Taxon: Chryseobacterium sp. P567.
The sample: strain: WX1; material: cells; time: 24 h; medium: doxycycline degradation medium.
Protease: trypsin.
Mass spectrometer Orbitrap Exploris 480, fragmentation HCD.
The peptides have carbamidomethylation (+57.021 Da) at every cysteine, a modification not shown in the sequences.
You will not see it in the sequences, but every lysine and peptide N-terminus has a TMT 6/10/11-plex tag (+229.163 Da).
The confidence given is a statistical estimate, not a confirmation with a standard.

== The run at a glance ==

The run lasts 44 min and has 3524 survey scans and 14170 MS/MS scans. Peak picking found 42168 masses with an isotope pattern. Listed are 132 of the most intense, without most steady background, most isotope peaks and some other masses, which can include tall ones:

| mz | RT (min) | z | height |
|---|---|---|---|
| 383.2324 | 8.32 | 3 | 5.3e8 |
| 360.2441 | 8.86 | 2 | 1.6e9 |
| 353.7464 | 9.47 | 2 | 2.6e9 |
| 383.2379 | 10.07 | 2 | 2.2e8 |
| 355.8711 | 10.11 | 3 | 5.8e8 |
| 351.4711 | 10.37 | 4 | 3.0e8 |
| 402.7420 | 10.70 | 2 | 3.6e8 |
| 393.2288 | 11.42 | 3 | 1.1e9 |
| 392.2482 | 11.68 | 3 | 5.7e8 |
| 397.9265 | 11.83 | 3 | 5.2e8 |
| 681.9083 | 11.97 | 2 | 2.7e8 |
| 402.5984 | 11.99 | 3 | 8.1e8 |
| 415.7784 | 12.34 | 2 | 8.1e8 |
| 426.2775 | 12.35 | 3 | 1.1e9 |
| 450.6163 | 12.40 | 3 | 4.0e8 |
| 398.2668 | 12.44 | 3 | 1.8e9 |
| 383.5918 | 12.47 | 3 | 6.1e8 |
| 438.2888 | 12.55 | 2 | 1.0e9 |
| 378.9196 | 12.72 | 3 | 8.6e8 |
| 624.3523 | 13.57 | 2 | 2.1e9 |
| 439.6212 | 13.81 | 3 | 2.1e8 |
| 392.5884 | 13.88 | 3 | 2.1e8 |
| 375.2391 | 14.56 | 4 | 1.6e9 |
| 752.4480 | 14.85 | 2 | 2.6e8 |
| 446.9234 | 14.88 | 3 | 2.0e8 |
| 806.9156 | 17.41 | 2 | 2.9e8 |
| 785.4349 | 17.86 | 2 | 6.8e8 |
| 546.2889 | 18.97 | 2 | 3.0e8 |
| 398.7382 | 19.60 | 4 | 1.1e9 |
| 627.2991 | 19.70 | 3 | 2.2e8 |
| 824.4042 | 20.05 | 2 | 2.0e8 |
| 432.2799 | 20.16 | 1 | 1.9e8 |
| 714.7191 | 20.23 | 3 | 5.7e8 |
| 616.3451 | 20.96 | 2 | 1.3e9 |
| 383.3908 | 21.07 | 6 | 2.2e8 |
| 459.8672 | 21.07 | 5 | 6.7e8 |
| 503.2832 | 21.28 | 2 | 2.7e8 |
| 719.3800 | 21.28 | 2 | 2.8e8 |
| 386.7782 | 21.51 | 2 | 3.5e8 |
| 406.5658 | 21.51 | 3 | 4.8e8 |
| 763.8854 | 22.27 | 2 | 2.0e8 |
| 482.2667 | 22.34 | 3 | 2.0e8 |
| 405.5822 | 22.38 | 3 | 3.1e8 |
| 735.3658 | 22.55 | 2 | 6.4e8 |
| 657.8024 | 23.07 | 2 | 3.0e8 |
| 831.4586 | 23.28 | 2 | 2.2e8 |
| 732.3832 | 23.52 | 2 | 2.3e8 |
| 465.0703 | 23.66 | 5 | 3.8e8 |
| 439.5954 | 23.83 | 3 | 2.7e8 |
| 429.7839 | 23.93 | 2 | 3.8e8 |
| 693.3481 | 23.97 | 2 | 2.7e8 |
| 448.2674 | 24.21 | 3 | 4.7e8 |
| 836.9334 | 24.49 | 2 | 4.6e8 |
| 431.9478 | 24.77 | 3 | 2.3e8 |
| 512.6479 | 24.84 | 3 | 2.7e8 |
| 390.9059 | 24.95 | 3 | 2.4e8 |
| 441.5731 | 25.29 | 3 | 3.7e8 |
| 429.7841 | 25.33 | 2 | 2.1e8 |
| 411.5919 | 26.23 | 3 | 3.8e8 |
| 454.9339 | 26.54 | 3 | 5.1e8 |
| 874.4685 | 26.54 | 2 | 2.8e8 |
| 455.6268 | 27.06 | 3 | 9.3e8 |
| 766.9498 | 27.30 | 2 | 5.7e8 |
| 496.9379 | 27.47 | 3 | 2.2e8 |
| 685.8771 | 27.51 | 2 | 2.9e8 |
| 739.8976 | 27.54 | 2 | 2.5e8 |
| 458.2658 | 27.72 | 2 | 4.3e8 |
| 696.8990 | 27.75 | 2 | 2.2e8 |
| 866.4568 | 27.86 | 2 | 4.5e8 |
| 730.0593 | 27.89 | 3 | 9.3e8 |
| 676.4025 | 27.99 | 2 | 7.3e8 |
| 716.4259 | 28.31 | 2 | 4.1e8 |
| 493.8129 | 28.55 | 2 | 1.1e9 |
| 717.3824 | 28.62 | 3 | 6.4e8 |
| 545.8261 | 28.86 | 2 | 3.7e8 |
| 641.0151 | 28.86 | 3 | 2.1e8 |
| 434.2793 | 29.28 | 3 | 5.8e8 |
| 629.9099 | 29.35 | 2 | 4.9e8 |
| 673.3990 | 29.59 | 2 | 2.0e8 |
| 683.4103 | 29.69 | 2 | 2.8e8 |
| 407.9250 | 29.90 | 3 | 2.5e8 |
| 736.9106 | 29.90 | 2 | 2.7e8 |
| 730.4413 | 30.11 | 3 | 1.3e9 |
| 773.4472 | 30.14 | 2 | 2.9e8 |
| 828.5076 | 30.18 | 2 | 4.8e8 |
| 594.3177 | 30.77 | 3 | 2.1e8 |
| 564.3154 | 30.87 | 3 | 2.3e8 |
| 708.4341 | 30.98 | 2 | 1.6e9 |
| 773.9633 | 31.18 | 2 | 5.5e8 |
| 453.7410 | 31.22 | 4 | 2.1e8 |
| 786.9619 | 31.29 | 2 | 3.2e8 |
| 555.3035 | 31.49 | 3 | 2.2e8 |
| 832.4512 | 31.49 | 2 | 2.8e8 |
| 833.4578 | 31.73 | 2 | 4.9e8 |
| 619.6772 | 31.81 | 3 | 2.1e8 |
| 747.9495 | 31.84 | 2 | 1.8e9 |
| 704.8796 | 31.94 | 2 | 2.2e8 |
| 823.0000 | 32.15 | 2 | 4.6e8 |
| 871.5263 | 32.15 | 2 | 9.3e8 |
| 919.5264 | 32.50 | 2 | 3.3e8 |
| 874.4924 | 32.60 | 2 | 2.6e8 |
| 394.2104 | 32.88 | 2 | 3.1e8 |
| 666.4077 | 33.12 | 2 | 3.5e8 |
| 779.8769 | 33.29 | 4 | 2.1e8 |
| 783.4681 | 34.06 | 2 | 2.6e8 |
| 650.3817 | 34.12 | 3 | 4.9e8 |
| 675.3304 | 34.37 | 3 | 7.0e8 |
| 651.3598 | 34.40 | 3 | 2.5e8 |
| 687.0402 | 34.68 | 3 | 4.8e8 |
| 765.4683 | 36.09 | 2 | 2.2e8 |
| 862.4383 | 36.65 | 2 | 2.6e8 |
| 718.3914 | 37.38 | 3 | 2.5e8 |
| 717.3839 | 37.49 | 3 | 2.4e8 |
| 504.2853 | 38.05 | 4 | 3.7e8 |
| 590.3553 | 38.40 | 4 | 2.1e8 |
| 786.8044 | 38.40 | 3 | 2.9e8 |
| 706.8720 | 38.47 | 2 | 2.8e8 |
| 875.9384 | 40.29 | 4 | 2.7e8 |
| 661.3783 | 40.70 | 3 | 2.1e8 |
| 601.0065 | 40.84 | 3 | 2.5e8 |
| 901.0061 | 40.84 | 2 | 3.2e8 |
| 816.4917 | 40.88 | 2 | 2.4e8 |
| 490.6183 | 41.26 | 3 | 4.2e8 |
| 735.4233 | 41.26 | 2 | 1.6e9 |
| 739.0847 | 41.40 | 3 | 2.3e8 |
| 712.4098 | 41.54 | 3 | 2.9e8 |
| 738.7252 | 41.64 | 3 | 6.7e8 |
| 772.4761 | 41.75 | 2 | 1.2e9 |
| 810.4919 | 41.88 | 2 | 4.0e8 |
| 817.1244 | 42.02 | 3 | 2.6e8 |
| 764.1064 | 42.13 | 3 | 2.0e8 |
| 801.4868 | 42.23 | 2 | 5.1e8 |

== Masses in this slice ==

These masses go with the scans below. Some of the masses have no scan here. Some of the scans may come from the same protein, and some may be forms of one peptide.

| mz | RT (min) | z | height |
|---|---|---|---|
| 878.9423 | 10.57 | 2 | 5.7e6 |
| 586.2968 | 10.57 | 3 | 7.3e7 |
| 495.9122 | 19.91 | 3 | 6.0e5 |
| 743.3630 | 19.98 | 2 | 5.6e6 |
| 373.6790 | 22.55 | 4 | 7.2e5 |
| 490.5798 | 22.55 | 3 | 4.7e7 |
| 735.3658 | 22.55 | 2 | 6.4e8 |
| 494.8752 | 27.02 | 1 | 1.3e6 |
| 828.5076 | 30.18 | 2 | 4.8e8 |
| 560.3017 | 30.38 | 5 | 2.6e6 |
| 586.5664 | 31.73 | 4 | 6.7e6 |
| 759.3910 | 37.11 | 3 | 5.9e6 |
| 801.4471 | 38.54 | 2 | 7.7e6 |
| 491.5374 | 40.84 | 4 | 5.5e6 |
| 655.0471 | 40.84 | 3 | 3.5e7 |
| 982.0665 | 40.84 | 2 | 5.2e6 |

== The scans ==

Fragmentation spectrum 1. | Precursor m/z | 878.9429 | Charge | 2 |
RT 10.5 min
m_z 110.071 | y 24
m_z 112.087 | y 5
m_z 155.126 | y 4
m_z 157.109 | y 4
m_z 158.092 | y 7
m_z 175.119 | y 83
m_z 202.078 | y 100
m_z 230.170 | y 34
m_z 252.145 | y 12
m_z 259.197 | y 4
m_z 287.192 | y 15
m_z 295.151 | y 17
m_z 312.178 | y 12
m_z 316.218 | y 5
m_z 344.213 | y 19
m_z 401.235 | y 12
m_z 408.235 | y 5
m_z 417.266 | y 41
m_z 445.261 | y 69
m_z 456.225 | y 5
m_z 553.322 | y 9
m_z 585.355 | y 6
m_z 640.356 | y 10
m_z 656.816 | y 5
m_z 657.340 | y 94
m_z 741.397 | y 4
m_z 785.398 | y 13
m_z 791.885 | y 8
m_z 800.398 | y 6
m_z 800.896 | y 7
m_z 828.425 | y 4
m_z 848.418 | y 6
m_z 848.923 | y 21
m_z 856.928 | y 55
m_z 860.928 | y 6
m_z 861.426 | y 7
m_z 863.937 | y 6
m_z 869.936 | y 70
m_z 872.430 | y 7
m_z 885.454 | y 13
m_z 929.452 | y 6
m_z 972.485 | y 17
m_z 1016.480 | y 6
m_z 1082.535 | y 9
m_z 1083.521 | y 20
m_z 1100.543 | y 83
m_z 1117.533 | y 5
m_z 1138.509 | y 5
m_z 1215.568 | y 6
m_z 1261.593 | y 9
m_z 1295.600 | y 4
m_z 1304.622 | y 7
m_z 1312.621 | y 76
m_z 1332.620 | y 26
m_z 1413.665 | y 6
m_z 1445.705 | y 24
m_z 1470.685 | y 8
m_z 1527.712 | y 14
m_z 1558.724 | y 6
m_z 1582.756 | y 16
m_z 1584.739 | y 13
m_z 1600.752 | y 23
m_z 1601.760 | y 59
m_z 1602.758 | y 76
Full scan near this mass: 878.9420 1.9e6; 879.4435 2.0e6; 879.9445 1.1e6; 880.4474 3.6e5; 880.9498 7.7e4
Hits: no reliable match

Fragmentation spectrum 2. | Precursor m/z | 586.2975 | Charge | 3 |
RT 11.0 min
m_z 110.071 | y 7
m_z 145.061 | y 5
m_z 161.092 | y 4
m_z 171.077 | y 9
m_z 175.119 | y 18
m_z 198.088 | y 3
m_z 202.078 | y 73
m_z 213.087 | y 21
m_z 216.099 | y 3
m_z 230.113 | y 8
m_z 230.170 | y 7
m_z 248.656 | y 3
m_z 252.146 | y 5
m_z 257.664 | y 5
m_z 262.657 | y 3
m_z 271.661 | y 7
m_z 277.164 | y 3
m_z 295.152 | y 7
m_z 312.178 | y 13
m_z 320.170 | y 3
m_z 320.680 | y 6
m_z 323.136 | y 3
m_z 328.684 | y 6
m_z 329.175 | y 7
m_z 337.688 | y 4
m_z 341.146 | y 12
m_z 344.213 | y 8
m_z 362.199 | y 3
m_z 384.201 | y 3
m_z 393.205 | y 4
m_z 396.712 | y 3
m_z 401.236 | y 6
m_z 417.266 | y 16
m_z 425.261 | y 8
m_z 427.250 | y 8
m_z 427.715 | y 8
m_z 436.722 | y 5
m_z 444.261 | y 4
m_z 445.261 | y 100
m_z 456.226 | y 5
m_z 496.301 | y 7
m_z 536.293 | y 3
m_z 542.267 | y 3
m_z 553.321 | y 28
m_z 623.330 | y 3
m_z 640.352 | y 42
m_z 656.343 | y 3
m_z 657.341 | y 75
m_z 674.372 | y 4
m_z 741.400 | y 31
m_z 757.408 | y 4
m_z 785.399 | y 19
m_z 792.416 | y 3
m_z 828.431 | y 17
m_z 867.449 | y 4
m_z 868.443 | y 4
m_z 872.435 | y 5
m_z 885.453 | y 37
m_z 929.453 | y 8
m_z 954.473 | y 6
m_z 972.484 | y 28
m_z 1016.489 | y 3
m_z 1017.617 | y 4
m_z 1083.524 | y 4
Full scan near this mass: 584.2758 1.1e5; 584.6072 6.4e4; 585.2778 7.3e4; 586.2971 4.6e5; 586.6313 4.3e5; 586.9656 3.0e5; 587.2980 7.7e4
Hits: no confident match

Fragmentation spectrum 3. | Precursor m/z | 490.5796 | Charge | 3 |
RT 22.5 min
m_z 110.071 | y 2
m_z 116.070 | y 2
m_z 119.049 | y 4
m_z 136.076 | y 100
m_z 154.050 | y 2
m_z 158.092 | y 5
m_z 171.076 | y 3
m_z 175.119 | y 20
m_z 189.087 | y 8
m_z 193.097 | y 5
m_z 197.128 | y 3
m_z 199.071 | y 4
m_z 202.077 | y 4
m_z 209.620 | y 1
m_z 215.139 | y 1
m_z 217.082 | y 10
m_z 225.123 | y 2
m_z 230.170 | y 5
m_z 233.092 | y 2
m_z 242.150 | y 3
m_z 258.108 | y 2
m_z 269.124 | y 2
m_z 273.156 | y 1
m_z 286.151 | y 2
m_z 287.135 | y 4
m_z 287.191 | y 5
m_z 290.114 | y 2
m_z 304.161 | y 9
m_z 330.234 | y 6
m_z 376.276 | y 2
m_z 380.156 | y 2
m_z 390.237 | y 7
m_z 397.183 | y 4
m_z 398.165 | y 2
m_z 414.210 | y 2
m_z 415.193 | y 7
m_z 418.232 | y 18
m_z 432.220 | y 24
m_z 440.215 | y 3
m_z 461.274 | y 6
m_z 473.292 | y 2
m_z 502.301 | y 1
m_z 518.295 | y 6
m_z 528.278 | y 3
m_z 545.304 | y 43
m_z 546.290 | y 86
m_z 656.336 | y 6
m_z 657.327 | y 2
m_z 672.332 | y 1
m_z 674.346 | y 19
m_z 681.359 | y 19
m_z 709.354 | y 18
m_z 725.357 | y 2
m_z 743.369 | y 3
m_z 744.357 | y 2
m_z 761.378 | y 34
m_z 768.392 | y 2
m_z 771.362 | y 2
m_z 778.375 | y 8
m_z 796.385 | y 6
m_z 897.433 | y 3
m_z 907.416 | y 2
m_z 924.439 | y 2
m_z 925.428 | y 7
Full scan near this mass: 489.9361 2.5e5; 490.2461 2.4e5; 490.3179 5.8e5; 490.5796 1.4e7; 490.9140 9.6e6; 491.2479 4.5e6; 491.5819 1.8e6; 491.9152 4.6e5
Hits:
* GMAGYSELQER (confidence 99%)
Protein: Isocitrate lyase (aceA, A0A411DK10, Chryseobacterium indologenes)
Fragment assignments:
m_z 110.071 | y 2 | ion unassigned
m_z 116.070 | y 2 | ion unassigned
m_z 119.049 | y 4 | ion unassigned
m_z 136.076 | y 100 | ion immonium Y
m_z 154.050 | y 2 | ion unassigned
m_z 158.092 | y 5 | ion y1-NH3
m_z 171.076 | y 3 | ion unassigned
m_z 175.119 | y 20 | ion y1
m_z 189.087 | y 8 | ion internal-SE-CO
m_z 193.097 | y 5 | ion unassigned
m_z 197.128 | y 3 | ion unassigned
m_z 199.071 | y 4 | ion internal-SE-H2O
m_z 202.077 | y 4 | ion unassigned
m_z 209.620 | y 1 | ion unassigned
m_z 215.139 | y 1 | ion unassigned
m_z 217.082 | y 10 | ion internal-SE
m_z 225.123 | y 2 | ion unassigned
m_z 230.170 | y 5 | ion whole tag
m_z 233.092 | y 2 | ion unassigned
m_z 242.150 | y 3 | ion internal-LQ
m_z 258.108 | y 2 | ion internal-QE
m_z 269.124 | y 2 | ion unassigned
m_z 273.156 | y 1 | ion y4++
m_z 286.151 | y 2 | ion y2-H2O
m_z 287.135 | y 4 | ion y2-NH3
m_z 287.191 | y 5 | ion b1
m_z 290.114 | y 2 | ion unassigned
m_z 304.161 | y 9 | ion y2
m_z 330.234 | y 6 | ion unassigned
m_z 376.276 | y 2 | ion unassigned
m_z 380.156 | y 2 | ion unassigned
m_z 390.237 | y 7 | ion a2
m_z 397.183 | y 4 | ion unassigned
m_z 398.165 | y 2 | ion unassigned
m_z 414.210 | y 2 | ion y3-H2O
m_z 415.193 | y 7 | ion y3-NH3
m_z 418.232 | y 18 | ion b2
m_z 432.220 | y 24 | ion y3
m_z 440.215 | y 3 | ion unassigned
m_z 461.274 | y 6 | ion a3
m_z 473.292 | y 2 | ion unassigned
m_z 502.301 | y 1 | ion unassigned
m_z 518.295 | y 6 | ion a4
m_z 528.278 | y 3 | ion b4-H2O
m_z 545.304 | y 43 | ion y4
m_z 546.290 | y 86 | ion b4
m_z 656.336 | y 6 | ion y5-H2O
m_z 657.327 | y 2 | ion unassigned
m_z 672.332 | y 1 | ion unassigned
m_z 674.346 | y 19 | ion y5
m_z 681.359 | y 19 | ion a5
m_z 709.354 | y 18 | ion b5
m_z 725.357 | y 2 | ion unassigned
m_z 743.369 | y 3 | ion y6-H2O
m_z 744.357 | y 2 | ion y6-NH3
m_z 761.378 | y 34 | ion y6
m_z 768.392 | y 2 | ion a6
m_z 771.362 | y 2 | ion unassigned
m_z 778.375 | y 8 | ion b6-H2O
m_z 796.385 | y 6 | ion b6
m_z 897.433 | y 3 | ion a7
m_z 907.416 | y 2 | ion b7-H2O
m_z 924.439 | y 2 | ion y7
m_z 925.428 | y 7 | ion b7

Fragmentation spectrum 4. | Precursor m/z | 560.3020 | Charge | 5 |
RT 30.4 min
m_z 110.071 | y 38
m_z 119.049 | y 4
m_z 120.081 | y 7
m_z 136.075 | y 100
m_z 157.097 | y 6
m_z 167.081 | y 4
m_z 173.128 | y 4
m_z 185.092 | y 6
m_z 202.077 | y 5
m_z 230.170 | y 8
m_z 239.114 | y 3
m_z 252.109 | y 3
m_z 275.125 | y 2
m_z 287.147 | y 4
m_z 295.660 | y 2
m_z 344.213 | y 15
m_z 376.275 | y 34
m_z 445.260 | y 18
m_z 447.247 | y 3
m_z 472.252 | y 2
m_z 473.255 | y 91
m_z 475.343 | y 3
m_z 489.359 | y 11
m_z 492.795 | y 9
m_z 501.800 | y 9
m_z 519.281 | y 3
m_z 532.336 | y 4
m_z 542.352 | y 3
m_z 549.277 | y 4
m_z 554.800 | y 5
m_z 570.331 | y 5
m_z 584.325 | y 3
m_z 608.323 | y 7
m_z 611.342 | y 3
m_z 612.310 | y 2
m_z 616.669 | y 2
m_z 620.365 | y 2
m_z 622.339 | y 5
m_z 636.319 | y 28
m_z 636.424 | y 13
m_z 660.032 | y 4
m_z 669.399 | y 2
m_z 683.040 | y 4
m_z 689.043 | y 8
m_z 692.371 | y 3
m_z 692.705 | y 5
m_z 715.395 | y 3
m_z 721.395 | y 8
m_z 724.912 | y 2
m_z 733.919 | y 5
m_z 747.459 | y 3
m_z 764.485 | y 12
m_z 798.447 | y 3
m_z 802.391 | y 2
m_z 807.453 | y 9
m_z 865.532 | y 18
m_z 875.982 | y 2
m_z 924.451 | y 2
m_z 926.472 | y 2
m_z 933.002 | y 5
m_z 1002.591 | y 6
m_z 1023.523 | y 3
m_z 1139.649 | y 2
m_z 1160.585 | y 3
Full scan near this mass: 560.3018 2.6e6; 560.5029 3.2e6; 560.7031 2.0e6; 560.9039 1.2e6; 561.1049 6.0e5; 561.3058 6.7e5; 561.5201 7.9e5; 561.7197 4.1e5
Hits:
* NEYPSLGGHFEVVHHTQFLK (confidence 99%)
Protein: (Fe-S)-binding protein (EG352_13750, A0A1Z3W5K4, Chryseobacterium indologenes)
Fragment assignments:
m_z 110.071 | y 38 | ion immonium H
m_z 119.049 | y 4 | ion unassigned
m_z 120.081 | y 7 | ion immonium F
m_z 136.075 | y 100 | ion immonium Y
m_z 157.097 | y 6 | ion internal-PS-CO
m_z 167.081 | y 4 | ion internal-PS-H2O
m_z 173.128 | y 4 | ion unassigned
m_z 185.092 | y 6 | ion internal-PS
m_z 202.077 | y 5 | ion unassigned
m_z 230.170 | y 8 | ion whole tag
m_z 239.114 | y 3 | ion internal-HT
m_z 252.109 | y 3 | ion internal-GGH
m_z 275.125 | y 2 | ion internal-HH
m_z 287.147 | y 4 | ion unassigned
m_z 295.660 | y 2 | ion unassigned
m_z 344.213 | y 15 | ion b1
m_z 376.275 | y 34 | ion y1
m_z 445.260 | y 18 | ion a2
m_z 447.247 | y 3 | ion unassigned
m_z 472.252 | y 2 | ion unassigned
m_z 473.255 | y 91 | ion b2
m_z 475.343 | y 3 | ion unassigned
m_z 489.359 | y 11 | ion y2
m_z 492.795 | y 9 | ion y6-H2O++
m_z 501.800 | y 9 | ion y6++
m_z 519.281 | y 3 | ion unassigned
m_z 532.336 | y 4 | ion unassigned
m_z 542.352 | y 3 | ion unassigned
m_z 549.277 | y 4 | ion internal-PSLGGH
m_z 554.800 | y 5 | ion unassigned
m_z 570.331 | y 5 | ion y7++
m_z 584.325 | y 3 | ion y12+++
m_z 608.323 | y 7 | ion a3
m_z 611.342 | y 3 | ion unassigned
m_z 612.310 | y 2 | ion unassigned
m_z 616.669 | y 2 | ion unassigned
m_z 620.365 | y 2 | ion unassigned
m_z 622.339 | y 5 | ion y14+++
m_z 636.319 | y 28 | ion b3
m_z 636.424 | y 13 | ion y3
m_z 660.032 | y 4 | ion y15+++
m_z 669.399 | y 2 | ion y9++
m_z 683.040 | y 4 | ion unassigned
m_z 689.043 | y 8 | ion y16+++
m_z 692.371 | y 3 | ion unassigned
m_z 692.705 | y 5 | ion unassigned
m_z 715.395 | y 3 | ion unassigned
m_z 721.395 | y 8 | ion y17+++
m_z 724.912 | y 2 | ion y10-H2O++
m_z 733.919 | y 5 | ion y10++
m_z 747.459 | y 3 | ion y4-NH3
m_z 764.485 | y 12 | ion y4
m_z 798.447 | y 3 | ion y11-H2O++
m_z 802.391 | y 2 | ion b5-H2O
m_z 807.453 | y 9 | ion y11++
m_z 865.532 | y 18 | ion y5
m_z 875.982 | y 2 | ion y12++
m_z 924.451 | y 2 | ion unassigned
m_z 926.472 | y 2 | ion unassigned
m_z 933.002 | y 5 | ion y14++
m_z 1002.591 | y 6 | ion y6
m_z 1023.523 | y 3 | ion unassigned
m_z 1139.649 | y 2 | ion y7
m_z 1160.585 | y 3 | ion unassigned

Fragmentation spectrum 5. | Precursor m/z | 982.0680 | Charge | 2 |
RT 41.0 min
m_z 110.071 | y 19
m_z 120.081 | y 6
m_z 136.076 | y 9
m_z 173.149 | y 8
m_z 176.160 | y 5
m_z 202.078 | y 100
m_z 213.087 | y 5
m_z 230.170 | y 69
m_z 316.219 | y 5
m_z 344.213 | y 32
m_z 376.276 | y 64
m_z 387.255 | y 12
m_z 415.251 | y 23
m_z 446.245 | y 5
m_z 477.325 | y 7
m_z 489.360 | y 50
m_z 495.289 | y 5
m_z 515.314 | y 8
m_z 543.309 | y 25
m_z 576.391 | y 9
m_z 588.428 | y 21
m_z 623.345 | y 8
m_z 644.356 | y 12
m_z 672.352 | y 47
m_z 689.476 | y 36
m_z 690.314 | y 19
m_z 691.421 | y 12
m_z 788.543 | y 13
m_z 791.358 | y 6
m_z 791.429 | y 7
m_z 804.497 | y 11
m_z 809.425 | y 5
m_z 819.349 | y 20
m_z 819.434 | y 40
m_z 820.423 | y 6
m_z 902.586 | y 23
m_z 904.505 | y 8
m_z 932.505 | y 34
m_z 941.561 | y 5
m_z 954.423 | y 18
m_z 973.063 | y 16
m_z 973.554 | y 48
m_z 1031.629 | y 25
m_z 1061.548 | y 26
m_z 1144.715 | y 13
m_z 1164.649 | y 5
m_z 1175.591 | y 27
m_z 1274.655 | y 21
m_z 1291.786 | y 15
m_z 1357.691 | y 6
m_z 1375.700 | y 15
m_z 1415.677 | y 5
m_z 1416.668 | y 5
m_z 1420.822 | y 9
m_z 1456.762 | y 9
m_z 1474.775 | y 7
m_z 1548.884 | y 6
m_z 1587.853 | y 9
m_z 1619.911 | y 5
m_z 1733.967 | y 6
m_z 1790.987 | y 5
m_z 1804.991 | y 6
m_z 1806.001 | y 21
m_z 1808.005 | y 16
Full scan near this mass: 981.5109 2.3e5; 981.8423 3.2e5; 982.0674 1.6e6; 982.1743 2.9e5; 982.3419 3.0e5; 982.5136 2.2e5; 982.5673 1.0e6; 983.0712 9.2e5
Hits:
* NAQEFIENVTVLK (confidence 99%)
Protein: Cytosol non-specific dipeptidase (EU348_15410, A0A411DQ37, Chryseobacterium indologenes)
Fragment assignments:
m_z 110.071 | y 19 | ion unassigned
m_z 120.081 | y 6 | ion immonium F
m_z 136.076 | y 9 | ion unassigned
m_z 173.149 | y 8 | ion unassigned
m_z 176.160 | y 5 | ion unassigned
m_z 202.078 | y 100 | ion unassigned
m_z 213.087 | y 5 | ion unassigned
m_z 230.170 | y 69 | ion whole tag
m_z 316.219 | y 5 | ion a1
m_z 344.213 | y 32 | ion b1
m_z 376.276 | y 64 | ion y1
m_z 387.255 | y 12 | ion a2
m_z 415.251 | y 23 | ion b2
m_z 446.245 | y 5 | ion unassigned
m_z 477.325 | y 7 | ion unassigned
m_z 489.360 | y 50 | ion y2
m_z 495.289 | y 5 | ion unassigned
m_z 515.314 | y 8 | ion a3
m_z 543.309 | y 25 | ion b3
m_z 576.391 | y 9 | ion unassigned
m_z 588.428 | y 21 | ion y3
m_z 623.345 | y 8 | ion unassigned
m_z 644.356 | y 12 | ion a4
m_z 672.352 | y 47 | ion b4
m_z 689.476 | y 36 | ion y4
m_z 690.314 | y 19 | ion unassigned
m_z 691.421 | y 12 | ion unassigned
m_z 788.543 | y 13 | ion y5
m_z 791.358 | y 6 | ion unassigned
m_z 791.429 | y 7 | ion unassigned
m_z 804.497 | y 11 | ion unassigned
m_z 809.425 | y 5 | ion unassigned
m_z 819.349 | y 20 | ion unassigned
m_z 819.434 | y 40 | ion unassigned
m_z 820.423 | y 6 | ion unassigned
m_z 902.586 | y 23 | ion y6
m_z 904.505 | y 8 | ion a6
m_z 932.505 | y 34 | ion b6
m_z 941.561 | y 5 | ion unassigned
m_z 954.423 | y 18 | ion unassigned
m_z 973.063 | y 16 | ion p-H2O++
m_z 973.554 | y 48 | ion p-NH3++
m_z 1031.629 | y 25 | ion y7
m_z 1061.548 | y 26 | ion b7
m_z 1144.715 | y 13 | ion y8
m_z 1164.649 | y 5 | ion unassigned
m_z 1175.591 | y 27 | ion b8
m_z 1274.655 | y 21 | ion b9
m_z 1291.786 | y 15 | ion y9
m_z 1357.691 | y 6 | ion b10-H2O
m_z 1375.700 | y 15 | ion b10
m_z 1415.677 | y 5 | ion unassigned
m_z 1416.668 | y 5 | ion unassigned
m_z 1420.822 | y 9 | ion y10
m_z 1456.762 | y 9 | ion b11-H2O
m_z 1474.775 | y 7 | ion b11
m_z 1548.884 | y 6 | ion y11
m_z 1587.853 | y 9 | ion b12
m_z 1619.911 | y 5 | ion y12
m_z 1733.967 | y 6 | ion unassigned
m_z 1790.987 | y 5 | ion unassigned
m_z 1804.991 | y 6 | ion unassigned
m_z 1806.001 | y 21 | ion unassigned
m_z 1808.005 | y 16 | ion unassigned

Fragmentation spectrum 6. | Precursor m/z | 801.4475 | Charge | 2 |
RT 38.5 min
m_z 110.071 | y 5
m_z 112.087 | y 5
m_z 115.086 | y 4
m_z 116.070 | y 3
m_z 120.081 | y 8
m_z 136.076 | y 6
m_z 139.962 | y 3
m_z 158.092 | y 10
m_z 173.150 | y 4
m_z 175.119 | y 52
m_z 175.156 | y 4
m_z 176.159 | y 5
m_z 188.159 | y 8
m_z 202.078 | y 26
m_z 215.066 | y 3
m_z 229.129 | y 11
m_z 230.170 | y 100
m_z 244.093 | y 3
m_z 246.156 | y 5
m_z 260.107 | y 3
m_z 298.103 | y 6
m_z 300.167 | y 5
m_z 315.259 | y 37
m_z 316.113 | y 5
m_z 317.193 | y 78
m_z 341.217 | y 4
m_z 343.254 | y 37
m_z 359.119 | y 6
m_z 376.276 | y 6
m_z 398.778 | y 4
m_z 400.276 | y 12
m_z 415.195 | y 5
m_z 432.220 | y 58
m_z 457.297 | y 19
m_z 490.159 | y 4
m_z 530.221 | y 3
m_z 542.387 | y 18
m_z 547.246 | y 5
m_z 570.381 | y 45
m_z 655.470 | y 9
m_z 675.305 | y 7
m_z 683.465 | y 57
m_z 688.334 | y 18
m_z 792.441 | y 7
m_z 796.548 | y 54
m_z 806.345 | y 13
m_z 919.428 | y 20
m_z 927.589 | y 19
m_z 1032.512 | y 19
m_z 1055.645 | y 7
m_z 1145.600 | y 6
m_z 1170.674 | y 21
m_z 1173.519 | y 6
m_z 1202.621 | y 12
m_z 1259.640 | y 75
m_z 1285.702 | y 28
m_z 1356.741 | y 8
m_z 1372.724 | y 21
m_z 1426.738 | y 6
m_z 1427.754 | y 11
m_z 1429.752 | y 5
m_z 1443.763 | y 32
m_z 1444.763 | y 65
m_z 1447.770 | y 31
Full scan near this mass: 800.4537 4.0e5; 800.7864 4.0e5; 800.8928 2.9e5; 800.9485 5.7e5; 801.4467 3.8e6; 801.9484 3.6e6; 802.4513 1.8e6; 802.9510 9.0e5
Hits:
* IGGLILMQDDAAR (confidence 99%)
Protein: beta-N-acetylhexosaminidase (EG352_17800, A0AAD1DW46, Chryseobacterium indologenes)
Fragment assignments:
m_z 110.071 | y 5 | ion unassigned
m_z 112.087 | y 5 | ion immonium R-NH3
m_z 115.086 | y 4 | ion unassigned
m_z 116.070 | y 3 | ion unassigned
m_z 120.081 | y 8 | ion unassigned
m_z 136.076 | y 6 | ion unassigned
m_z 139.962 | y 3 | ion unassigned
m_z 158.092 | y 10 | ion y1-NH3
m_z 173.150 | y 4 | ion unassigned
m_z 175.119 | y 52 | ion y1
m_z 175.156 | y 4 | ion unassigned
m_z 176.159 | y 5 | ion unassigned
m_z 188.159 | y 8 | ion unassigned
m_z 202.078 | y 26 | ion unassigned
m_z 215.066 | y 3 | ion unassigned
m_z 229.129 | y 11 | ion y2-NH3
m_z 230.170 | y 100 | ion whole tag
m_z 244.093 | y 3 | ion internal-QD
m_z 246.156 | y 5 | ion y2
m_z 260.107 | y 3 | ion internal-MQ
m_z 298.103 | y 6 | ion unassigned
m_z 300.167 | y 5 | ion y3-NH3
m_z 315.259 | y 37 | ion a1
m_z 316.113 | y 5 | ion unassigned
m_z 317.193 | y 78 | ion y3
m_z 341.217 | y 4 | ion internal-GGLI
m_z 343.254 | y 37 | ion b1
m_z 359.119 | y 6 | ion internal-QDD
m_z 376.276 | y 6 | ion unassigned
m_z 398.778 | y 4 | ion unassigned
m_z 400.276 | y 12 | ion b2
m_z 415.195 | y 5 | ion y4-NH3
m_z 432.220 | y 58 | ion y4
m_z 457.297 | y 19 | ion b3
m_z 490.159 | y 4 | ion internal-MQDD
m_z 530.221 | y 3 | ion y5-NH3
m_z 542.387 | y 18 | ion a4
m_z 547.246 | y 5 | ion y5
m_z 570.381 | y 45 | ion b4
m_z 655.470 | y 9 | ion a5
m_z 675.305 | y 7 | ion y6
m_z 683.465 | y 57 | ion b5
m_z 688.334 | y 18 | ion unassigned
m_z 792.441 | y 7 | ion p-H2O++
m_z 796.548 | y 54 | ion b6
m_z 806.345 | y 13 | ion y7
m_z 919.428 | y 20 | ion y8
m_z 927.589 | y 19 | ion b7
m_z 1032.512 | y 19 | ion y9
m_z 1055.645 | y 7 | ion b8
m_z 1145.600 | y 6 | ion y10
m_z 1170.674 | y 21 | ion b9
m_z 1173.519 | y 6 | ion unassigned
m_z 1202.621 | y 12 | ion y11
m_z 1259.640 | y 75 | ion y12
m_z 1285.702 | y 28 | ion b10
m_z 1356.741 | y 8 | ion b11
m_z 1372.724 | y 21 | ion unassigned
m_z 1426.738 | y 6 | ion unassigned
m_z 1427.754 | y 11 | ion unassigned
m_z 1429.752 | y 5 | ion unassigned
m_z 1443.763 | y 32 | ion unassigned
m_z 1444.763 | y 65 | ion unassigned
m_z 1447.770 | y 31 | ion unassigned

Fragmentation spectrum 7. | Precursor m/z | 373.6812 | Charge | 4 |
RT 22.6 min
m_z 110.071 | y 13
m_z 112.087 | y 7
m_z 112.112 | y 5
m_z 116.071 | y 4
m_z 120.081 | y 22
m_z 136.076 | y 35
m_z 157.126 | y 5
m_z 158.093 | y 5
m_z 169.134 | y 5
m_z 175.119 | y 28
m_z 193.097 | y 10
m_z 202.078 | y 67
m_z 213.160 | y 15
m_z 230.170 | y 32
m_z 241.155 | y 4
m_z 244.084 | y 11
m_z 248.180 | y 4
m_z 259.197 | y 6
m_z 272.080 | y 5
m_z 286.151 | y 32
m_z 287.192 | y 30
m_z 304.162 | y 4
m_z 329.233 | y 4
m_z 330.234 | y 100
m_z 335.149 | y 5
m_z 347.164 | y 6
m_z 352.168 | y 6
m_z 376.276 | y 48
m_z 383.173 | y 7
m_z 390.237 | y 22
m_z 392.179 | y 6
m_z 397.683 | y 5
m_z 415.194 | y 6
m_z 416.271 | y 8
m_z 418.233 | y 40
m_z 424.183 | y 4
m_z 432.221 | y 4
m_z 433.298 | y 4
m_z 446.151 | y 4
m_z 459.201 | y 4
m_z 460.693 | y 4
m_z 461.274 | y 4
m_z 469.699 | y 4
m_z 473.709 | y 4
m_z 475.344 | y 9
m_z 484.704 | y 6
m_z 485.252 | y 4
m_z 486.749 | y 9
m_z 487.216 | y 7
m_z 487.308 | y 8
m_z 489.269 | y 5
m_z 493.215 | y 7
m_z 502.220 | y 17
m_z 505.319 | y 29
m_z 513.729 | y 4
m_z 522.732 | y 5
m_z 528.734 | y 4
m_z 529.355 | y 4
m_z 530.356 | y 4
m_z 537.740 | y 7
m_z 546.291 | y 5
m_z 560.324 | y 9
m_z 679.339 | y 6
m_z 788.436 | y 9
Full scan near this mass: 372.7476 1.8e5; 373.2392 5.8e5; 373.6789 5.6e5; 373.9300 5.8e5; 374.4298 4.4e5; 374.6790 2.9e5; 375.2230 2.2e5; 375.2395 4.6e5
Against scan 3, this peptide measures about 21.98 Da heavier. Shared peaks include that scan's b1, b2, b4, y1, y2 and y3.
Hits:
* GMAGYSELQER, carrying a sodium ion in place of a proton (+21.982 Da) at an undetermined site (confidence 90%)
Protein: Isocitrate lyase (aceA, A0A411DK10, Chryseobacterium indologenes)
Fragment assignments:
m_z 110.071 | y 13 | ion unassigned
m_z 112.087 | y 7 | ion immonium R-NH3
m_z 112.112 | y 5 | ion unassigned
m_z 116.071 | y 4 | ion unassigned
m_z 120.081 | y 22 | ion unassigned
m_z 136.076 | y 35 | ion immonium Y
m_z 157.126 | y 5 | ion unassigned
m_z 158.093 | y 5 | ion y1-NH3
m_z 169.134 | y 5 | ion unassigned
m_z 175.119 | y 28 | ion y1
m_z 193.097 | y 10 | ion unassigned
m_z 202.078 | y 67 | ion unassigned
m_z 213.160 | y 15 | ion unassigned
m_z 230.170 | y 32 | ion whole tag
m_z 241.155 | y 4 | ion unassigned
m_z 244.084 | y 11 | ion unassigned
m_z 248.180 | y 4 | ion unassigned
m_z 259.197 | y 6 | ion a1
m_z 272.080 | y 5 | ion unassigned
m_z 286.151 | y 32 | ion y2-H2O
m_z 287.192 | y 30 | ion b1
m_z 304.162 | y 4 | ion y2
m_z 329.233 | y 4 | ion unassigned
m_z 330.234 | y 100 | ion unassigned
m_z 335.149 | y 5 | ion unassigned
m_z 347.164 | y 6 | ion unassigned
m_z 352.168 | y 6 | ion unassigned
m_z 376.276 | y 48 | ion unassigned
m_z 383.173 | y 7 | ion y6-H2O++
m_z 390.237 | y 22 | ion a2
m_z 392.179 | y 6 | ion y6++
m_z 397.683 | y 5 | ion unassigned
m_z 415.194 | y 6 | ion y3-NH3
m_z 416.271 | y 8 | ion unassigned
m_z 418.233 | y 40 | ion b2
m_z 424.183 | y 4 | ion unassigned
m_z 432.221 | y 4 | ion y3
m_z 433.298 | y 4 | ion unassigned
m_z 446.151 | y 4 | ion unassigned
m_z 459.201 | y 4 | ion unassigned
m_z 460.693 | y 4 | ion unassigned
m_z 461.274 | y 4 | ion a3
m_z 469.699 | y 4 | ion unassigned
m_z 473.709 | y 4 | ion y7++
m_z 475.344 | y 9 | ion unassigned
m_z 484.704 | y 6 | ion unassigned
m_z 485.252 | y 4 | ion unassigned
m_z 486.749 | y 9 | ion unassigned
m_z 487.216 | y 7 | ion unassigned
m_z 487.308 | y 8 | ion unassigned
m_z 489.269 | y 5 | ion b3
m_z 493.215 | y 7 | ion y8-H2O++
m_z 502.220 | y 17 | ion y8++
m_z 505.319 | y 29 | ion unassigned
m_z 513.729 | y 4 | ion unassigned
m_z 522.732 | y 5 | ion unassigned
m_z 528.734 | y 4 | ion y9-H2O++
m_z 529.355 | y 4 | ion unassigned
m_z 530.356 | y 4 | ion unassigned
m_z 537.740 | y 7 | ion y9++
m_z 546.291 | y 5 | ion b4
m_z 560.324 | y 9 | ion unassigned
m_z 679.339 | y 6 | ion unassigned
m_z 788.436 | y 9 | ion unassigned

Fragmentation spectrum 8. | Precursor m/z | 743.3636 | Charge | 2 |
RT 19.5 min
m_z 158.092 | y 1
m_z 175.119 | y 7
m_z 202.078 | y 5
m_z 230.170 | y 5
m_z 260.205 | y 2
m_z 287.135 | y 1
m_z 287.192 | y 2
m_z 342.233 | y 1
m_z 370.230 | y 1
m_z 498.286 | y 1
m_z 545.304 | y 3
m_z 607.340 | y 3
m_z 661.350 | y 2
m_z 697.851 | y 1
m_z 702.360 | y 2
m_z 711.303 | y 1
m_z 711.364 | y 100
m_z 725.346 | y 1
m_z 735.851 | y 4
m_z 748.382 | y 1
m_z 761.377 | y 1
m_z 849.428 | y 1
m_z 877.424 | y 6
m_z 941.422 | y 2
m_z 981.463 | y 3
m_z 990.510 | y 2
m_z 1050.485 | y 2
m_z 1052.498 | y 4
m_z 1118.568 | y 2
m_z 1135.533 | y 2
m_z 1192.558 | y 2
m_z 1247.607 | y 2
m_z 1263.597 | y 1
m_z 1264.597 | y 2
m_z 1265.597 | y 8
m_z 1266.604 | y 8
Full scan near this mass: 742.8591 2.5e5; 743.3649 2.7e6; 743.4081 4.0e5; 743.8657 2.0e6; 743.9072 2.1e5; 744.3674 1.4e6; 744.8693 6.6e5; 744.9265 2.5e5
Relative to scan 3, this peptide measures about 16.00 Da heavier. Recurring here: that scan's b1, y1, y4 and y6. Moved by the same mass: scan 3's b5 to 725.346, b7 to 941.422.
Hits:
* GM(+15.99)AGYSELQER (confidence 90%)
Protein: Isocitrate lyase (aceA, A0A411DK10, Chryseobacterium indologenes)
Fragment assignments:
m_z 158.092 | y 1 | ion y1-NH3
m_z 175.119 | y 7 | ion y1
m_z 202.078 | y 5 | ion unassigned
m_z 230.170 | y 5 | ion whole tag
m_z 260.205 | y 2 | ion unassigned
m_z 287.135 | y 1 | ion y2-NH3
m_z 287.192 | y 2 | ion b1
m_z 342.233 | y 1 | ion unassigned
m_z 370.230 | y 1 | ion b2-CH4SO
m_z 498.286 | y 1 | ion b4-CH4SO
m_z 545.304 | y 3 | ion y4
m_z 607.340 | y 3 | ion unassigned
m_z 661.350 | y 2 | ion b5-CH4SO
m_z 697.851 | y 1 | ion unassigned
m_z 702.360 | y 2 | ion unassigned
m_z 711.303 | y 1 | ion unassigned
m_z 711.364 | y 100 | ion p-CH4SO++
m_z 725.346 | y 1 | ion b5
m_z 735.851 | y 4 | ion unassigned
m_z 748.382 | y 1 | ion b6-CH4SO
m_z 761.377 | y 1 | ion y6
m_z 849.428 | y 1 | ion unassigned
m_z 877.424 | y 6 | ion b7-CH4SO
m_z 941.422 | y 2 | ion b7
m_z 981.463 | y 3 | ion y8
m_z 990.510 | y 2 | ion b8-CH4SO
m_z 1050.485 | y 2 | ion unassigned
m_z 1052.498 | y 4 | ion y9
m_z 1118.568 | y 2 | ion b9-CH4SO
m_z 1135.533 | y 2 | ion y10-CH4SO
m_z 1192.558 | y 2 | ion unassigned
m_z 1247.607 | y 2 | ion b10-CH4SO
m_z 1263.597 | y 1 | ion unassigned
m_z 1264.597 | y 2 | ion unassigned
m_z 1265.597 | y 8 | ion unassigned
m_z 1266.604 | y 8 | ion unassigned

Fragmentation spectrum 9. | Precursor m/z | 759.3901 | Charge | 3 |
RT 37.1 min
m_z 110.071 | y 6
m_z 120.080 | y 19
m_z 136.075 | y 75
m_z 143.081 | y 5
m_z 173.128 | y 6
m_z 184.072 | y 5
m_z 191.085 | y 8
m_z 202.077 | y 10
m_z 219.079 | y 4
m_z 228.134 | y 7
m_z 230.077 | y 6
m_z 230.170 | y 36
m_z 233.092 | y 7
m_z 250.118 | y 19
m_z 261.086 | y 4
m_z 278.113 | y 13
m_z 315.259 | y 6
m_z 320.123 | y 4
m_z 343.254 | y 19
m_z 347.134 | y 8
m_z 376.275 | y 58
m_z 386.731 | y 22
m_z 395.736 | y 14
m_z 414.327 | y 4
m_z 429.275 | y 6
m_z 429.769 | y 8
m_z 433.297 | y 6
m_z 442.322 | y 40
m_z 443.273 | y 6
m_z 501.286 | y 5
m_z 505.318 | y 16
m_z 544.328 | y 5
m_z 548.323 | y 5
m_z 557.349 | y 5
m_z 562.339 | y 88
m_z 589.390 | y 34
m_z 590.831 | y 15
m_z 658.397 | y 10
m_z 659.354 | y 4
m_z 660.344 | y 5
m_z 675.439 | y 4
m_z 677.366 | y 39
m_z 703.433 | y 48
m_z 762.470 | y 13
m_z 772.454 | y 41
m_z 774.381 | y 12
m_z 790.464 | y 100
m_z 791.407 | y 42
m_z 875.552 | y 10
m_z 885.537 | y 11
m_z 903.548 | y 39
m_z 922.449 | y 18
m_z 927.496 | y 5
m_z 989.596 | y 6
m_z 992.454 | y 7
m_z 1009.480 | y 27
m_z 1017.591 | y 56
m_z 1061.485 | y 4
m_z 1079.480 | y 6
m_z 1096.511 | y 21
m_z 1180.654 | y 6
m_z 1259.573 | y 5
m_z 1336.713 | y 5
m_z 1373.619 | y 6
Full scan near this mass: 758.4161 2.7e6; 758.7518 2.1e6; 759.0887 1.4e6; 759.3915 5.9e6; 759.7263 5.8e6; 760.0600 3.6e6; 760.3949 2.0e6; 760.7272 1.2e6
Hits:
* LVFNSINYSSMNDGEK (confidence 99%)
Protein: Adenosine kinase (EU348_09925, A0A411DMC6, Chryseobacterium indologenes)
Fragment assignments:
m_z 110.071 | y 6 | ion unassigned
m_z 120.080 | y 19 | ion immonium F
m_z 136.075 | y 75 | ion immonium Y
m_z 143.081 | y 5 | ion unassigned
m_z 173.128 | y 6 | ion unassigned
m_z 184.072 | y 5 | ion unassigned
m_z 191.085 | y 8 | ion internal-SM-CO
m_z 202.077 | y 10 | ion unassigned
m_z 219.079 | y 4 | ion internal-SM
m_z 228.134 | y 7 | ion internal-IN
m_z 230.077 | y 6 | ion internal-ND
m_z 230.170 | y 36 | ion whole tag
m_z 233.092 | y 7 | ion unassigned
m_z 250.118 | y 19 | ion internal-NY-CO
m_z 261.086 | y 4 | ion unassigned
m_z 278.113 | y 13 | ion internal-NY
m_z 315.259 | y 6 | ion a1
m_z 320.123 | y 4 | ion unassigned
m_z 343.254 | y 19 | ion b1
m_z 347.134 | y 8 | ion unassigned
m_z 376.275 | y 58 | ion y1
m_z 386.731 | y 22 | ion unassigned
m_z 395.736 | y 14 | ion unassigned
m_z 414.327 | y 4 | ion a2
m_z 429.275 | y 6 | ion unassigned
m_z 429.769 | y 8 | ion unassigned
m_z 433.297 | y 6 | ion unassigned
m_z 442.322 | y 40 | ion b2
m_z 443.273 | y 6 | ion unassigned
m_z 501.286 | y 5 | ion unassigned
m_z 505.318 | y 16 | ion y2
m_z 544.328 | y 5 | ion y3-H2O
m_z 548.323 | y 5 | ion unassigned
m_z 557.349 | y 5 | ion unassigned
m_z 562.339 | y 88 | ion y3
m_z 589.390 | y 34 | ion b3
m_z 590.831 | y 15 | ion unassigned
m_z 658.397 | y 10 | ion unassigned
m_z 659.354 | y 4 | ion y4-H2O
m_z 660.344 | y 5 | ion y4-NH3
m_z 675.439 | y 4 | ion a4
m_z 677.366 | y 39 | ion y4
m_z 703.433 | y 48 | ion b4
m_z 762.470 | y 13 | ion a5
m_z 772.454 | y 41 | ion b5-H2O
m_z 774.381 | y 12 | ion y5-NH3
m_z 790.464 | y 100 | ion b5
m_z 791.407 | y 42 | ion y5
m_z 875.552 | y 10 | ion a6
m_z 885.537 | y 11 | ion b6-H2O
m_z 903.548 | y 39 | ion b6
m_z 922.449 | y 18 | ion y6
m_z 927.496 | y 5 | ion unassigned
m_z 989.596 | y 6 | ion a7
m_z 992.454 | y 7 | ion y7-NH3
m_z 1009.480 | y 27 | ion y7
m_z 1017.591 | y 56 | ion b7
m_z 1061.485 | y 4 | ion unassigned
m_z 1079.480 | y 6 | ion y8-NH3
m_z 1096.511 | y 21 | ion y8
m_z 1180.654 | y 6 | ion b8
m_z 1259.573 | y 5 | ion y9
m_z 1336.713 | y 5 | ion b10-H2O
m_z 1373.619 | y 6 | ion y10

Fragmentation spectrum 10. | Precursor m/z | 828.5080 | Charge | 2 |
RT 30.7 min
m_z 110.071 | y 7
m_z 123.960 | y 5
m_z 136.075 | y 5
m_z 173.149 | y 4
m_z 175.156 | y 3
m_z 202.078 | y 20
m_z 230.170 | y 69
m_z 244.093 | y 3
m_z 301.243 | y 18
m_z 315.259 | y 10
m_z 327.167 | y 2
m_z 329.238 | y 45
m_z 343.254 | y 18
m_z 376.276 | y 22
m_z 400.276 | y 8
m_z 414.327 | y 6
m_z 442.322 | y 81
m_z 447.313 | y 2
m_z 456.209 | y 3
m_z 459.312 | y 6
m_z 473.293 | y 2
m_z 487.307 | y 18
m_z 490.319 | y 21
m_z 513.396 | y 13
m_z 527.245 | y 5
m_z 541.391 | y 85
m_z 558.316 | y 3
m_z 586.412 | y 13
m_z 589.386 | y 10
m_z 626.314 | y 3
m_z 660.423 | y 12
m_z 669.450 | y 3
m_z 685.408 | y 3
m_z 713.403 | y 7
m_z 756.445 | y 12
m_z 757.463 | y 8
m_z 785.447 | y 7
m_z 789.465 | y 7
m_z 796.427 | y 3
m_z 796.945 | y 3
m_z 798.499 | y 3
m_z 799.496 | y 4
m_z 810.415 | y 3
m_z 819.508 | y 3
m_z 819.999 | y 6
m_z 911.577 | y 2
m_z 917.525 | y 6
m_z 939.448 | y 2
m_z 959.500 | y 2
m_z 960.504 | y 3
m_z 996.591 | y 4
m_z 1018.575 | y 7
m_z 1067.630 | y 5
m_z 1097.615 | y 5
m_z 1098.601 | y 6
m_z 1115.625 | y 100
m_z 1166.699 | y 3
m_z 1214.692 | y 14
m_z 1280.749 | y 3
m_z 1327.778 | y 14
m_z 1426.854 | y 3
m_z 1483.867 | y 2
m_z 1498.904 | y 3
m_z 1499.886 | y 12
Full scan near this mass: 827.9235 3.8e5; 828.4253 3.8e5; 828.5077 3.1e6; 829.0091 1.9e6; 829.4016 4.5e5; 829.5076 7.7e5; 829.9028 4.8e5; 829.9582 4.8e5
Hits:
* VLVPTQEAVNK (confidence 99%)
Protein: Isocitrate lyase (aceA, A0A411DK10, Chryseobacterium indologenes)
Fragment assignments:
m_z 110.071 | y 7 | ion unassigned
m_z 123.960 | y 5 | ion unassigned
m_z 136.075 | y 5 | ion unassigned
m_z 173.149 | y 4 | ion unassigned
m_z 175.156 | y 3 | ion unassigned
m_z 202.078 | y 20 | ion unassigned
m_z 230.170 | y 69 | ion whole tag
m_z 244.093 | y 3 | ion unassigned
m_z 301.243 | y 18 | ion a1
m_z 315.259 | y 10 | ion unassigned
m_z 327.167 | y 2 | ion internal-PTQ
m_z 329.238 | y 45 | ion b1
m_z 343.254 | y 18 | ion unassigned
m_z 376.276 | y 22 | ion y1
m_z 400.276 | y 8 | ion unassigned
m_z 414.327 | y 6 | ion a2
m_z 442.322 | y 81 | ion b2
m_z 447.313 | y 2 | ion unassigned
m_z 456.209 | y 3 | ion internal-PTQE
m_z 459.312 | y 6 | ion unassigned
m_z 473.293 | y 2 | ion y2-NH3
m_z 487.307 | y 18 | ion unassigned
m_z 490.319 | y 21 | ion y2
m_z 513.396 | y 13 | ion a3
m_z 527.245 | y 5 | ion internal-PTQEA
m_z 541.391 | y 85 | ion b3
m_z 558.316 | y 3 | ion y8++
m_z 586.412 | y 13 | ion unassigned
m_z 589.386 | y 10 | ion y3
m_z 626.314 | y 3 | ion internal-PTQEAV
m_z 660.423 | y 12 | ion y4
m_z 669.450 | y 3 | ion unassigned
m_z 685.408 | y 3 | ion unassigned
m_z 713.403 | y 7 | ion unassigned
m_z 756.445 | y 12 | ion unassigned
m_z 757.463 | y 8 | ion unassigned
m_z 785.447 | y 7 | ion unassigned
m_z 789.465 | y 7 | ion y5
m_z 796.427 | y 3 | ion unassigned
m_z 796.945 | y 3 | ion unassigned
m_z 798.499 | y 3 | ion unassigned
m_z 799.496 | y 4 | ion unassigned
m_z 810.415 | y 3 | ion unassigned
m_z 819.508 | y 3 | ion p-H2O++
m_z 819.999 | y 6 | ion p-NH3++
m_z 911.577 | y 2 | ion unassigned
m_z 917.525 | y 6 | ion y6
m_z 939.448 | y 2 | ion unassigned
m_z 959.500 | y 2 | ion unassigned
m_z 960.504 | y 3 | ion unassigned
m_z 996.591 | y 4 | ion b7
m_z 1018.575 | y 7 | ion y7
m_z 1067.630 | y 5 | ion b8
m_z 1097.615 | y 5 | ion y8-H2O
m_z 1098.601 | y 6 | ion y8-NH3
m_z 1115.625 | y 100 | ion y8
m_z 1166.699 | y 3 | ion b9
m_z 1214.692 | y 14 | ion y9
m_z 1280.749 | y 3 | ion b10
m_z 1327.778 | y 14 | ion y10
m_z 1426.854 | y 3 | ion unassigned
m_z 1483.867 | y 2 | ion unassigned
m_z 1498.904 | y 3 | ion unassigned
m_z 1499.886 | y 12 | ion unassigned

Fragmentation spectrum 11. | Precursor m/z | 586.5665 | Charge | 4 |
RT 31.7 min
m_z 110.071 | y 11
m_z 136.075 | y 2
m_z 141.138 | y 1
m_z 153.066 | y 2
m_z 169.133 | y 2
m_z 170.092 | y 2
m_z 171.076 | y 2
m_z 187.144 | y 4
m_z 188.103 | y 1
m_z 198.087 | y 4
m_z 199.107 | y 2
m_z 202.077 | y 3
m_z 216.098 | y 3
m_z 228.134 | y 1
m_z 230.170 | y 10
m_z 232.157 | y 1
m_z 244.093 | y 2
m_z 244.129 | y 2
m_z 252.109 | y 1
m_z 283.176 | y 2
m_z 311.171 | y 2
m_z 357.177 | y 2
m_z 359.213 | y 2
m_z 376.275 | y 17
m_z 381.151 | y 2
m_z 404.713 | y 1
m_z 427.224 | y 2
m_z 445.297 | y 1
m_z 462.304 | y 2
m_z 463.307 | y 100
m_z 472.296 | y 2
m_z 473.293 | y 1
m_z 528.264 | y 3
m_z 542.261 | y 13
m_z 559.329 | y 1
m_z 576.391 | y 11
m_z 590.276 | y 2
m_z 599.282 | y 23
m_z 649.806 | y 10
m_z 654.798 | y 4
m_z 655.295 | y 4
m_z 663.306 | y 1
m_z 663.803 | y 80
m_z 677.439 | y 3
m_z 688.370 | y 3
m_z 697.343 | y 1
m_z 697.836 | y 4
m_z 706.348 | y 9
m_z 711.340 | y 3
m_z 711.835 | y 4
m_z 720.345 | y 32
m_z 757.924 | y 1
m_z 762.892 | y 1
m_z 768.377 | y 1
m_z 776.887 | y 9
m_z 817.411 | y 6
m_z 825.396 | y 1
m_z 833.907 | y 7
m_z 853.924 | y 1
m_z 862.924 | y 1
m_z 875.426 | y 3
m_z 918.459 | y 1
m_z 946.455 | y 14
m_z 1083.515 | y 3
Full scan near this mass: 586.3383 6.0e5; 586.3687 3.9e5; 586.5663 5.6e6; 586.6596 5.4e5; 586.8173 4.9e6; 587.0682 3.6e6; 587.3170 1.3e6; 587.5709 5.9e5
Hits: unknown

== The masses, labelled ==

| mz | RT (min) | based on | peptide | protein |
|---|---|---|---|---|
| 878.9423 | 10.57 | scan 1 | unknown | - |
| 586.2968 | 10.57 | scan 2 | unknown | - |
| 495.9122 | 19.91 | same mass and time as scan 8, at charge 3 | GM(+15.99)AGYSELQER | aceA |
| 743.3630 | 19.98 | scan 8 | GM(+15.99)AGYSELQER | aceA |
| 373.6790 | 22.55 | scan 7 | GMAGYSELQER with a sodium ion in place of a proton (+21.982 Da); the site is not settled | aceA |
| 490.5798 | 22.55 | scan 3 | GMAGYSELQER | aceA |
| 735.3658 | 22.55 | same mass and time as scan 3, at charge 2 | GMAGYSELQER | aceA |
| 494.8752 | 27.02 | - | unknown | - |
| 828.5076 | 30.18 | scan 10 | VLVPTQEAVNK | aceA |
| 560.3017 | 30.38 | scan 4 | NEYPSLGGHFEVVHHTQFLK | (Fe-S)-binding protein (A0A1Z3W5K4) |
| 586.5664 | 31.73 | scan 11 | unknown | - |
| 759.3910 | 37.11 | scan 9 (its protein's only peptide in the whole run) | LVFNSINYSSMNDGEK | Adenosine kinase (A0A411DMC6) (rests on one peptide) |
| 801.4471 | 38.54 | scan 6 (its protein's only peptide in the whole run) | IGGLILMQDDAAR | beta-N-acetylhexosaminidase (A0AAD1DW46) (rests on one peptide) |
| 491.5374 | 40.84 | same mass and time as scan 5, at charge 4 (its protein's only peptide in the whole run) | NAQEFIENVTVLK | Cytosol non-specific dipeptidase (A0A411DQ37) (rests on one peptide) |
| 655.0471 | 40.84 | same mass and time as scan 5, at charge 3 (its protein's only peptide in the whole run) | NAQEFIENVTVLK | Cytosol non-specific dipeptidase (A0A411DQ37) (rests on one peptide) |
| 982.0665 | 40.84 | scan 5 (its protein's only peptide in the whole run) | NAQEFIENVTVLK | Cytosol non-specific dipeptidase (A0A411DQ37) (rests on one peptide) |

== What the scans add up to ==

- Scans 3, 7, 8 and 10: 2 peptides of Isocitrate lyase (aceA, A0A411DK10, Chryseobacterium indologenes). These scans cover residues 195-205 and 366-376 of its 426 residues.